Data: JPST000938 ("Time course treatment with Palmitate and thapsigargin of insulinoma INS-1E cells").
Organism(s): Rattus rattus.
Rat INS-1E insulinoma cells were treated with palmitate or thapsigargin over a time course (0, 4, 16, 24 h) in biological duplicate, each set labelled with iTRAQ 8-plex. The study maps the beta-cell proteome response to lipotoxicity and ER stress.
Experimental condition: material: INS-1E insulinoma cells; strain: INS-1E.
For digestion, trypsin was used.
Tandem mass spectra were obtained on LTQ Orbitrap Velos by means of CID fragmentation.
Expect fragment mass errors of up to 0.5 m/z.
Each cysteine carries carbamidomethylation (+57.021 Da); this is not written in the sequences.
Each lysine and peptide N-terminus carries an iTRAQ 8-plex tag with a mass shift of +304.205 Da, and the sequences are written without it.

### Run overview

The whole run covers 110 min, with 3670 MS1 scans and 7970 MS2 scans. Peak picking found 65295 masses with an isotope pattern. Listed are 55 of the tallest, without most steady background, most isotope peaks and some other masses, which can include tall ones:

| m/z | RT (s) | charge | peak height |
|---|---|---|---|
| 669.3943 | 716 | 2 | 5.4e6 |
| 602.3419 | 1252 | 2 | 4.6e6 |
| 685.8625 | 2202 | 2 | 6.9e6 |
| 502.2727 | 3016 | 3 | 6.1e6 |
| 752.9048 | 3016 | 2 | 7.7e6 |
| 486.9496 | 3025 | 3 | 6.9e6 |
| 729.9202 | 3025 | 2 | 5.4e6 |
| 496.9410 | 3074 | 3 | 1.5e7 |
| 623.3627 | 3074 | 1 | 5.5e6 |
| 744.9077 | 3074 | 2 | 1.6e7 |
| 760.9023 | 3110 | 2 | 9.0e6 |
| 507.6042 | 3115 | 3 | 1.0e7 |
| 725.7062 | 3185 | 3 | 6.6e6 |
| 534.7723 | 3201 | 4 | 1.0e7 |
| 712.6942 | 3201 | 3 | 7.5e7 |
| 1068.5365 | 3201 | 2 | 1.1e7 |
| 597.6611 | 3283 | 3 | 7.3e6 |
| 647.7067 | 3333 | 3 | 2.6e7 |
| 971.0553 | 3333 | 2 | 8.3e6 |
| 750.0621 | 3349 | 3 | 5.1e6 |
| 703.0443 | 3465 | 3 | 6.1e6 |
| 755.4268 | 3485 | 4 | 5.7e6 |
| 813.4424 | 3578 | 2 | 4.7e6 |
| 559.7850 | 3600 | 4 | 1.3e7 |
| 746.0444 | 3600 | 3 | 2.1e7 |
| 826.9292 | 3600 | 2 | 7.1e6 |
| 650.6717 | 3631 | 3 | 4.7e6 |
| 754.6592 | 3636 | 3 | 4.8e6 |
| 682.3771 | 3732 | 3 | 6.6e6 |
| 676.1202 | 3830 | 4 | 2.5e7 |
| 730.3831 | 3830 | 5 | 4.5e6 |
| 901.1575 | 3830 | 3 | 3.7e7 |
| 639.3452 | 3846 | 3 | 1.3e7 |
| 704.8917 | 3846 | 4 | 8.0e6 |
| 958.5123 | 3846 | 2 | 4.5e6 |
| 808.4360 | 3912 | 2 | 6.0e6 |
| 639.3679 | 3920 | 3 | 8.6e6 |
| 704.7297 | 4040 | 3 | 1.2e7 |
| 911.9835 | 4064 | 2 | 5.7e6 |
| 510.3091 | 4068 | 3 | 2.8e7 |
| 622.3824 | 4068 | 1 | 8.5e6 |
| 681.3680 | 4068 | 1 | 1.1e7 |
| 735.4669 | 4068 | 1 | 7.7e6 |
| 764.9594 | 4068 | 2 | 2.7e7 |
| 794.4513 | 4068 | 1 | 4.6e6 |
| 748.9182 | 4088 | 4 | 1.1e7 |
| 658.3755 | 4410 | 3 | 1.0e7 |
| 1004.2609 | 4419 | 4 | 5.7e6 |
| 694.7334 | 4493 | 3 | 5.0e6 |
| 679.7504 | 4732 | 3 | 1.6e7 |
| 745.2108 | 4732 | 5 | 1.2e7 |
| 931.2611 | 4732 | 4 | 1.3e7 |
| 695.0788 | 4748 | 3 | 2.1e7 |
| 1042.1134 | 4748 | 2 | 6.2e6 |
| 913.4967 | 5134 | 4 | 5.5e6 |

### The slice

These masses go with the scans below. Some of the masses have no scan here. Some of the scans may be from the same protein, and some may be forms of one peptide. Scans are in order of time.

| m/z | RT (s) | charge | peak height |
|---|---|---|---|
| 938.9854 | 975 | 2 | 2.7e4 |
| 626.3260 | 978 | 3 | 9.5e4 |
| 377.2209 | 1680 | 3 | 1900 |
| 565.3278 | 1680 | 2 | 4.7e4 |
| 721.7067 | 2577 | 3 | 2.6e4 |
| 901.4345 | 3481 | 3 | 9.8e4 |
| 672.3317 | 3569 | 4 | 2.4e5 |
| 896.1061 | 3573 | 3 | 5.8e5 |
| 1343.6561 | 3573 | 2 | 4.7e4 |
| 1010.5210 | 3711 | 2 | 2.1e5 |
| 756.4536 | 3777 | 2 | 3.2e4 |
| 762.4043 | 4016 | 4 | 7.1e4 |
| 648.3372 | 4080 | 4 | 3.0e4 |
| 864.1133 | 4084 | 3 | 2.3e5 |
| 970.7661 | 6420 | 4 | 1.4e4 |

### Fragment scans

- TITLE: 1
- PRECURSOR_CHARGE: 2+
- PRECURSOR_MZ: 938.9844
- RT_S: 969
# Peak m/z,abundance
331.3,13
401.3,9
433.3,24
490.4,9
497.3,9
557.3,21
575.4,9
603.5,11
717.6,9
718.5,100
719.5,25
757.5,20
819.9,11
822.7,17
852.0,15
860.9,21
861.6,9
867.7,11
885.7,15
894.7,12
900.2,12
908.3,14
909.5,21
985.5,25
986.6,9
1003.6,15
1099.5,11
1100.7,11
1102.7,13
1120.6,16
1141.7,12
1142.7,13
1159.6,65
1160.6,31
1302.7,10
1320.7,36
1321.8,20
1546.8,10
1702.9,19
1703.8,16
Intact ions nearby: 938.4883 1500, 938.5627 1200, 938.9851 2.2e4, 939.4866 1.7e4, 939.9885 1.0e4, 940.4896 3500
Interpreted peaks:
- 331.3: y2 +RR
- 557.3: y4 +PE
- 757.5: y6 +AE
- 1159.6: y10
- 433.3: b1 +Q
- 490.4: b2 +G
- 603.5: b3 +L
- 718.5: b4 +D
- 1120.6: b8
- 1320.7: b10 +AE
- 1546.8: b12 +PE
- 1702.9: b13 +R
- 852.0: b13²⁺
- 1141.7: y10-H2O
- 1142.7: y10-NH3
- 1102.7: b8-H2O
- 1302.7: b10-H2O
- 575.4: a3
- 719.5: b4 isotope
- 1160.6: y10 isotope
- 1321.8: b10 isotope
- 1703.8: b13 isotope
Interpretation: QGLDTATEAEPERR (confidence 99%)
Protein: Family with sequence similarity 83, member H (Fam83h, A0A0G2K8J4, Rattus norvegicus)

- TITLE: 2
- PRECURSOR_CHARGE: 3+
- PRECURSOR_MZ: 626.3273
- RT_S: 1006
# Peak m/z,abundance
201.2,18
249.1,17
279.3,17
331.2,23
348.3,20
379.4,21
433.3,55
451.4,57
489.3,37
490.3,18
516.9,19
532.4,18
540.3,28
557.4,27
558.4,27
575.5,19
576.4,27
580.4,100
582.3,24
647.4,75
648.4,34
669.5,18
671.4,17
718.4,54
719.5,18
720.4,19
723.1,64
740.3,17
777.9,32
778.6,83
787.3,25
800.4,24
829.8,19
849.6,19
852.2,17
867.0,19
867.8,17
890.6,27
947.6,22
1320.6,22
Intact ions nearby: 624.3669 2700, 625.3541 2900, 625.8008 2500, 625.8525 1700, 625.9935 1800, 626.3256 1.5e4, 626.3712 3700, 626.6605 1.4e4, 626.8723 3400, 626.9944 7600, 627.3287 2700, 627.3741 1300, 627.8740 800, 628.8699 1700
The same neutral mass as scan 1, in a different charge state. Recurring here: scan 1's b1, b4, b10, b13²⁺, y2 and y4.
Interpreted peaks:
- 331.2: y2 +RR
- 557.4: y4 +PE
- 279.3: y4²⁺
- 379.4: y6²⁺ +AE
- 580.4: y10²⁺
- 723.1: y13²⁺ +GLD
- 433.3: b1 +Q
- 718.4: b4 +GLD
- 890.6: b6 +TA
- 1320.6: b10
- 852.2: b13²⁺ +PER
- 540.3: y4-NH3
- 575.5: a3
- 719.5: b4 isotope
Interpretation: QGLDTATEAEPERR (confidence 99%)
Protein: Family with sequence similarity 83, member H (Fam83h, A0A0G2K8J4, Rattus norvegicus)

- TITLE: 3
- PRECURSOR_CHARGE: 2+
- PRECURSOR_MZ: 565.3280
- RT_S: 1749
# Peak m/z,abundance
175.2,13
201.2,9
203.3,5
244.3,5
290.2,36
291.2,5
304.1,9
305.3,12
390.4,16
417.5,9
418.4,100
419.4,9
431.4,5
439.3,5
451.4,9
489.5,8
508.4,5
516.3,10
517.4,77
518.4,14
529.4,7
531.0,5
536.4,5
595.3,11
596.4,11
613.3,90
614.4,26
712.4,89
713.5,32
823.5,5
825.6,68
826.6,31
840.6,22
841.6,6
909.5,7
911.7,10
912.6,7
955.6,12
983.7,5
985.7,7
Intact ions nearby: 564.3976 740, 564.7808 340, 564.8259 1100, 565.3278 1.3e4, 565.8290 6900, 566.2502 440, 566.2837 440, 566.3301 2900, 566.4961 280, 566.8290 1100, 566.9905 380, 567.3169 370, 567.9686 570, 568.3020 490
Interpreted peaks:
- 175.2: y1 +R
- 290.2: y2 +D
- 516.3: y4 +PE
- 613.3: y5 +P
- 712.4: y6 +V
- 418.4: b1 +I
- 517.4: b2 +V
- 840.6: b5 +PPE
- 955.6: b6 +D
- 595.3: y5-H2O
- 823.5: b5-NH3
- 390.4: a1
- 489.5: a2
- 518.4: b2 isotope
- 614.4: y5 isotope
- 713.5: y6 isotope
- 841.6: b5 isotope
Interpretation: IVPPEDR (confidence 99%)
Protein: NADH dehydrogenase [ubiquinone] 1 alpha subcomplex assembly factor 4 (Ndufaf4, Q9NQR8, Rattus norvegicus)

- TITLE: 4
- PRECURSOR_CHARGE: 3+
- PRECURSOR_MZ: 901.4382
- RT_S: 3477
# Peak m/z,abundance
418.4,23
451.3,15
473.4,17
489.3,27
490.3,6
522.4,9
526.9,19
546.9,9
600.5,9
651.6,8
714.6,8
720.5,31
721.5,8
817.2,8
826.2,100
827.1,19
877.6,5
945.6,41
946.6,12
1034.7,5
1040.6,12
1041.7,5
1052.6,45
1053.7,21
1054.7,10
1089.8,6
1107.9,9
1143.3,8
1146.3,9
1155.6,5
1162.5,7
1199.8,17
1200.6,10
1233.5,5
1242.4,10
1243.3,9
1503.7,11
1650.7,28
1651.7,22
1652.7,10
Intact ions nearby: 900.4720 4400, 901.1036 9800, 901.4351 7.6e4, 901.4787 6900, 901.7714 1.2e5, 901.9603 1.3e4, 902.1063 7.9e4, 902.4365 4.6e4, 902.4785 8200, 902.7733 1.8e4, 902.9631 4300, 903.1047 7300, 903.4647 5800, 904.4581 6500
Interpreted peaks:
- 451.3: y1 +K
- 522.4: y2 +A
- 651.6: y3 +E
- 1052.6: y6 +P[+15.9949]QC
- 526.9: y6²⁺
- 1199.8: y7 +F
- 600.5: y7²⁺
- 1107.9: y15²⁺
- 1143.3: y16²⁺ +A
- 418.4: b1 +I
- 489.3: b2 +A
- 714.6: b4 +PQ
- 877.6: b5 +Y
- 1040.6: b6 +Y
- 1155.6: b7 +D
- 1503.7: b10 +M[+15.9949]SN
- 1650.7: b11 +F
- 826.2: b11²⁺
- 1034.7: y6-H2O
- 490.3: b2 isotope
- 1041.7: b6 isotope
- 1053.7: y6 isotope
- 1651.7: b11 isotope
Interpretation: IAPQYYDM[+15.9949]SNFP[+15.9949]QCEAK (confidence 70%)
Protein: RNA helicase (Dhx15, D3ZD97, Rattus norvegicus), if the peptide is right

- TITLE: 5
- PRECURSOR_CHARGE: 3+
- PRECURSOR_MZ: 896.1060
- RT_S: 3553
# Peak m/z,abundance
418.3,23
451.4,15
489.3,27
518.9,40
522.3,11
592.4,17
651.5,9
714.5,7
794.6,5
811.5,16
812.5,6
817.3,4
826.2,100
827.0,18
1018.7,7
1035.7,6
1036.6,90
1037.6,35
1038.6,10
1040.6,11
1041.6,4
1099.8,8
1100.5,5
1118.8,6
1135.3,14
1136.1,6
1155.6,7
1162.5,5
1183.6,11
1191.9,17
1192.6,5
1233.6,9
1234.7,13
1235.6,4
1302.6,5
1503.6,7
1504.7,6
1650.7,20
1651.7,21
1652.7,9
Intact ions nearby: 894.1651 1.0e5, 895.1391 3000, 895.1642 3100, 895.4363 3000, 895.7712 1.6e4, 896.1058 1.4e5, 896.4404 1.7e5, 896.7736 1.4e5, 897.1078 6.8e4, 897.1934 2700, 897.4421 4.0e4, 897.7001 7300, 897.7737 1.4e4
Interpreted peaks:
- 451.4: y1 +K
- 522.3: y2 +A
- 651.5: y3 +E
- 811.5: y4 +C
- 1036.6: y6 +PQ
- 518.9: y6²⁺
- 1183.6: y7 +F
- 592.4: y7²⁺
- 1099.8: y15²⁺
- 1135.3: y16²⁺ +A
- 418.3: b1 +I
- 489.3: b2 +A
- 714.5: b4 +PQ
- 1040.6: b6 +YY
- 1155.6: b7 +D
- 1302.6: b8 +M[+15.9949]
- 1503.6: b10 +SN
- 1650.7: b11 +F
- 826.2: b11²⁺
- 1118.8: b16²⁺
- 794.6: y4-NH3
- 812.5: y4 isotope
- 1037.6: y6 isotope
- 1041.6: b6 isotope
- 1504.7: b10 isotope
- 1651.7: b11 isotope
Interpretation: IAPQYYDM[+15.9949]SNFPQCEAK (confidence 99%)
Protein: RNA helicase (Dhx15, D3ZD97, Rattus norvegicus)

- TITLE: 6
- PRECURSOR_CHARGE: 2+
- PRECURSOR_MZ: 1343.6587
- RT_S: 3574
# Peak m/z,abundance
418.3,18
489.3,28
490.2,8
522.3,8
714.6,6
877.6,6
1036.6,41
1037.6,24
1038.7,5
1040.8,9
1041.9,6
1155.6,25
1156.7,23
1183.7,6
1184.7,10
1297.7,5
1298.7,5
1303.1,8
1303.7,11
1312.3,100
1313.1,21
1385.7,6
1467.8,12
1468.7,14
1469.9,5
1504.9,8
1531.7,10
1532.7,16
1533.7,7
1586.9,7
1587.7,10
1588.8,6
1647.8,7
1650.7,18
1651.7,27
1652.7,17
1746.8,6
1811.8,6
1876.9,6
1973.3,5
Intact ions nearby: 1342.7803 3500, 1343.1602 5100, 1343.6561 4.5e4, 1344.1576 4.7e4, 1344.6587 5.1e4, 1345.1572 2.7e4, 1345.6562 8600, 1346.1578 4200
The same neutral mass as scan 5, at another charge and at about the same time. The peaks in common include scan 5's b2, b4, b6, b7, b11, y2, y6 and y7.
Interpreted peaks:
- 522.3: y2 +AK
- 1036.6: y6
- 1183.7: y7 +F
- 1297.7: y8 +N
- 1531.7: y10 +M[+15.9949]S
- 418.3: b1 +I
- 489.3: b2 +A
- 714.6: b4 +PQ
- 877.6: b5 +Y
- 1040.8: b6 +Y
- 1155.6: b7 +D
- 1650.7: b11
- 490.2: b2 isotope
- 1037.6: y6 isotope
- 1041.9: b6 isotope
- 1156.7: b7 isotope
- 1298.7: y8 isotope
Interpretation: IAPQYYDM[+15.9949]SNFPQCEAK (confidence 99%)
Protein: RNA helicase (Dhx15, D3ZD97, Rattus norvegicus)

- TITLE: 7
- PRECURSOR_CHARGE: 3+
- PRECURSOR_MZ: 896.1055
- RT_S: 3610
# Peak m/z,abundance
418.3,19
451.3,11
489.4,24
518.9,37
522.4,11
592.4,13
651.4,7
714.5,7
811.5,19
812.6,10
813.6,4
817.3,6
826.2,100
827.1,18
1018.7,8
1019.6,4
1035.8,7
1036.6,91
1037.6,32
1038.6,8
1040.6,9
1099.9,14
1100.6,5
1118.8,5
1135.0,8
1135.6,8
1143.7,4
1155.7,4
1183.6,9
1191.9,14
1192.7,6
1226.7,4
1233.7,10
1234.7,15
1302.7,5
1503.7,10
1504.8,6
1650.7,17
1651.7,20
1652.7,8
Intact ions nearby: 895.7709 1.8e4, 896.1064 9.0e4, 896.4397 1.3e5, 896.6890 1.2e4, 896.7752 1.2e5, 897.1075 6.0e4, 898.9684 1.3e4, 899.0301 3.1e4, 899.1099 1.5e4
The same precursor as scan 5. Recurring here: that scan's y3, y4, y6, y6²⁺, y7, y7²⁺, y15²⁺ and y16²⁺.
Interpreted peaks:
- 451.3: y1 +K
- 522.4: y2 +A
- 651.4: y3 +E
- 811.5: y4 +C
- 1036.6: y6 +PQ
- 518.9: y6²⁺
- 1183.6: y7 +F
- 592.4: y7²⁺
- 1099.9: y15²⁺
- 1135.0: y16²⁺ +A
- 418.3: b1 +I
- 489.4: b2 +A
- 714.5: b4 +PQ
- 1040.6: b6 +YY
- 1155.7: b7 +D
- 1302.7: b8 +M[+15.9949]
- 1503.7: b10 +SN
- 1650.7: b11 +F
- 826.2: b11²⁺
- 1118.8: b16²⁺
- 812.6: y4 isotope
- 1037.6: y6 isotope
- 1504.8: b10 isotope
- 1651.7: b11 isotope
Interpretation: IAPQYYDM[+15.9949]SNFPQCEAK (confidence 99%)
Protein: RNA helicase (Dhx15, D3ZD97, Rattus norvegicus)

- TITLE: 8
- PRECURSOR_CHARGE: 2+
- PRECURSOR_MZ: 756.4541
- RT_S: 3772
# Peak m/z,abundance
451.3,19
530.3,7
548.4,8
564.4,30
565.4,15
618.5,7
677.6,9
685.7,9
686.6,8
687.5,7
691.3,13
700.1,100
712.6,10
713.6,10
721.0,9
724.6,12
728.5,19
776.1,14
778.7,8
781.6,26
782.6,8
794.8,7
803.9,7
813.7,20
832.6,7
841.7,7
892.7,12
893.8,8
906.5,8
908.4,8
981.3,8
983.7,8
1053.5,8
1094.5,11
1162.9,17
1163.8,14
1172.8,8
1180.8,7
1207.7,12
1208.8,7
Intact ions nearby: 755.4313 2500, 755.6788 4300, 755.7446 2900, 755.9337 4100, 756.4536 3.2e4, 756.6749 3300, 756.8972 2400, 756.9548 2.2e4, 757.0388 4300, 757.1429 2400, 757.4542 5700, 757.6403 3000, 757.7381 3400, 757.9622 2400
Interpreted peaks: -
Interpretation: no peptide assigned

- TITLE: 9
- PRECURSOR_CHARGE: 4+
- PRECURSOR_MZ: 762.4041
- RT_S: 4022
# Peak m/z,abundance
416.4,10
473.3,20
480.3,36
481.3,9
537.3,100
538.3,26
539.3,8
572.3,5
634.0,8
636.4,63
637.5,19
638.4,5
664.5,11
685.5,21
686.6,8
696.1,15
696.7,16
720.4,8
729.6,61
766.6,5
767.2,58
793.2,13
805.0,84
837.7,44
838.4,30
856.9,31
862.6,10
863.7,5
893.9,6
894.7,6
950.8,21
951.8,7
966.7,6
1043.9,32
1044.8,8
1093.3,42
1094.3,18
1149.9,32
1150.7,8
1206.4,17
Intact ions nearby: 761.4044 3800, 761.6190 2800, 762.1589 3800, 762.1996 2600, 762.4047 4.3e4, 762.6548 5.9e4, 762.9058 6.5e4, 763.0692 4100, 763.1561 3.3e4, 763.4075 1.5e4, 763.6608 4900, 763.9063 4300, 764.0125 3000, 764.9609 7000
Interpreted peaks:
- 480.3: y4
- 537.3: y5 +G
- 636.4: y6 +V
- 862.6: y8 +IL
- 766.6: b4
- 966.7: b6 +AE
- 793.2: b9²⁺ +VSK
- 893.9: b11²⁺ +SD
- 950.8: b12²⁺ +I
- 1043.9: b14²⁺ +GE
- 1093.3: b15²⁺ +V
- 1149.9: b16²⁺ +I
- 1206.4: b17²⁺ +L
- 481.3: y4 isotope
- 538.3: y5 isotope
- 637.5: y6 isotope
- 863.7: y8 isotope
Interpretation: AM[+15.9949]QDAEVSKSDIGEVILVGGM[+15.9949]TR (confidence 99%)
Protein: Stress-70 protein, mitochondrial (Hspa9, P48721, Rattus norvegicus)

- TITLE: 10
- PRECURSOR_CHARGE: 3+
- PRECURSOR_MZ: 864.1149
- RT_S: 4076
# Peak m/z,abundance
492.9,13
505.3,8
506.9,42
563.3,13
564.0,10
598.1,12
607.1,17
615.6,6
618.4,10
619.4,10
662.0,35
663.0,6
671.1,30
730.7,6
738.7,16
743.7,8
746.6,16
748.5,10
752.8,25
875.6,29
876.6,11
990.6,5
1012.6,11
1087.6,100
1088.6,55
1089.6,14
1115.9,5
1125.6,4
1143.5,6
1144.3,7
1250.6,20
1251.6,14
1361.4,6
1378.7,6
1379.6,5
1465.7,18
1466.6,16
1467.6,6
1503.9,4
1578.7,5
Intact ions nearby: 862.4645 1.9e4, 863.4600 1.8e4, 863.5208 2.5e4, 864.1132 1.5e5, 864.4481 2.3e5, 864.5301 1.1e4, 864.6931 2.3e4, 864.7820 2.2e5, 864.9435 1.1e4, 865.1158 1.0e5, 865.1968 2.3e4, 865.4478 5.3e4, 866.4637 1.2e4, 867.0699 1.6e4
Interpreted peaks:
- 619.4: y5
- 748.5: y6 +E
- 990.6: y8 +EI
- 1087.6: y9 +P
- 1250.6: y10 +Y
- 1378.7: y11 +Q
- 1465.7: y12 +S
- 1578.7: y13 +L
- 505.3: b2 +SL
- 618.4: b3 +L
- 746.6: b4 +Q
- 875.6: b5 +E
- 1012.6: b6 +H
- 506.9: b6²⁺
- 1125.6: b7 +L
- 563.3: b7²⁺
- 607.1: b8²⁺ +S
- 671.1: b9²⁺ +Q
- 1503.9: b10 +Y
- 752.8: b10²⁺
- 1115.9: b16²⁺
- 598.1: b8-H2O²⁺
- 662.0: b9-H2O²⁺
- 743.7: b10-H2O²⁺
- 876.6: b5 isotope
- 1088.6: y9 isotope
- 1251.6: y10 isotope
- 1379.6: y11 isotope
- 1466.6: y12 isotope
Interpretation: SLLQEHLSQYPEIEEEVSR (confidence 99%)
Protein: NADH dehydrogenase [ubiquinone] 1 alpha subcomplex assembly factor 4 (Ndufaf4, Q9NQR8, Rattus norvegicus)

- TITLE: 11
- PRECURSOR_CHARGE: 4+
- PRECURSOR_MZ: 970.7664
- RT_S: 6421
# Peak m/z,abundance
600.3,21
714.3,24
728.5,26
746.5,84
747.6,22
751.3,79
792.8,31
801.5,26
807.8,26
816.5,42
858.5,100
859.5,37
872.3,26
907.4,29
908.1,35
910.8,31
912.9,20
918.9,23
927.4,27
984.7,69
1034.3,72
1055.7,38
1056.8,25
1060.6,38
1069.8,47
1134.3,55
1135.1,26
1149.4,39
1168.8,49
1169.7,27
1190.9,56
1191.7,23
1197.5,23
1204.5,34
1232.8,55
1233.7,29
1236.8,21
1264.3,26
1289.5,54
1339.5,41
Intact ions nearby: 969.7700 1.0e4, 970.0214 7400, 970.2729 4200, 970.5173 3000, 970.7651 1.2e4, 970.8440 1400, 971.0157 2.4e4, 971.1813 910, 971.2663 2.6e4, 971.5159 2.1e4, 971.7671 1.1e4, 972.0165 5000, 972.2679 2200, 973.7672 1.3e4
Interpreted peaks:
- 600.3: y4
- 714.3: y5 +N
- 801.5: y6 +S
- 858.5: y7 +G
- 1060.6: y9 +TT
- 1204.5: y11 +GS
- 984.7: y18²⁺
- 1034.3: y19²⁺ +V
- 1069.8: y20²⁺ +A
- 1134.3: y21²⁺ +E
- 1190.9: y22²⁺ +L
- 1264.3: y23²⁺ +F
- 746.5: b4
- 1055.7: b7 +PLV
- 1168.8: b8 +I
- 1197.5: b19²⁺
- 1232.8: b20²⁺ +A
- 1289.5: b21²⁺ +I
- 728.5: b4-H2O
- 747.6: b4 isotope
- 859.5: y7 isotope
- 1056.8: b7 isotope
- 1169.7: b8 isotope
Interpretation: IQSIPLVIGQFLEAVDQNTAIVGSTTGSNYYVR and a sodium ion in place of a proton (+21.982 Da), position not fixed by the fragments (confidence 40%)
Protein: 26S proteasome regulatory subunit 6B (Psmc4, Q63570, Rattus norvegicus), if the peptide is right

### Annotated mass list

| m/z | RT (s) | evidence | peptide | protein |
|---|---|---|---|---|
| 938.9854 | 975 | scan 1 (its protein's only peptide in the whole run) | QGLDTATEAEPERR | Fam83h (rests on one peptide) |
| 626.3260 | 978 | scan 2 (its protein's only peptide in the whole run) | QGLDTATEAEPERR | Fam83h (rests on one peptide) |
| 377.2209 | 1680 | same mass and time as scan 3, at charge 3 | IVPPEDR | Ndufaf4 |
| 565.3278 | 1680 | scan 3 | IVPPEDR | Ndufaf4 |
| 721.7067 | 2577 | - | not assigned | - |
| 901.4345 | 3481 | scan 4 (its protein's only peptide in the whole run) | IAPQYYDM[+15.9949]SNFP[+15.9949]QCEAK (uncertain) | Dhx15, if the peptide is right (rests on one peptide) |
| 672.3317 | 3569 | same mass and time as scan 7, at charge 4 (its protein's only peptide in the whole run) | IAPQYYDM[+15.9949]SNFPQCEAK | Dhx15 (rests on one peptide) |
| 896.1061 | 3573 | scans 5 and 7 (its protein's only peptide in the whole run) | IAPQYYDM[+15.9949]SNFPQCEAK | Dhx15 (rests on one peptide) |
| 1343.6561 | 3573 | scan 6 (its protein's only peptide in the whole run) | IAPQYYDM[+15.9949]SNFPQCEAK | Dhx15 (rests on one peptide) |
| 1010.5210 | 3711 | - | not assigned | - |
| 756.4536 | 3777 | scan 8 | not assigned | - |
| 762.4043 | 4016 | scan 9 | AM[+15.9949]QDAEVSKSDIGEVILVGGM[+15.9949]TR | Hspa9 |
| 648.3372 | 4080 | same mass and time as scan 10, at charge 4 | SLLQEHLSQYPEIEEEVSR | Ndufaf4 |
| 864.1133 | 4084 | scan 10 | SLLQEHLSQYPEIEEEVSR | Ndufaf4 |
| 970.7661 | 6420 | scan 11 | IQSIPLVIGQFLEAVDQNTAIVGSTTGSNYYVR plus a sodium ion in place of a proton (+21.982 Da), site not determined (only a guess) | Psmc4, if the peptide is right |

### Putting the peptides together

- Scans 3 and 10: 2 peptides of NADH dehydrogenase [ubiquinone] 1 alpha subcomplex assembly factor 4 (Ndufaf4, Q9NQR8, Rattus norvegicus). These scans cover residues 38-56 and 162-168 of its 174 residues.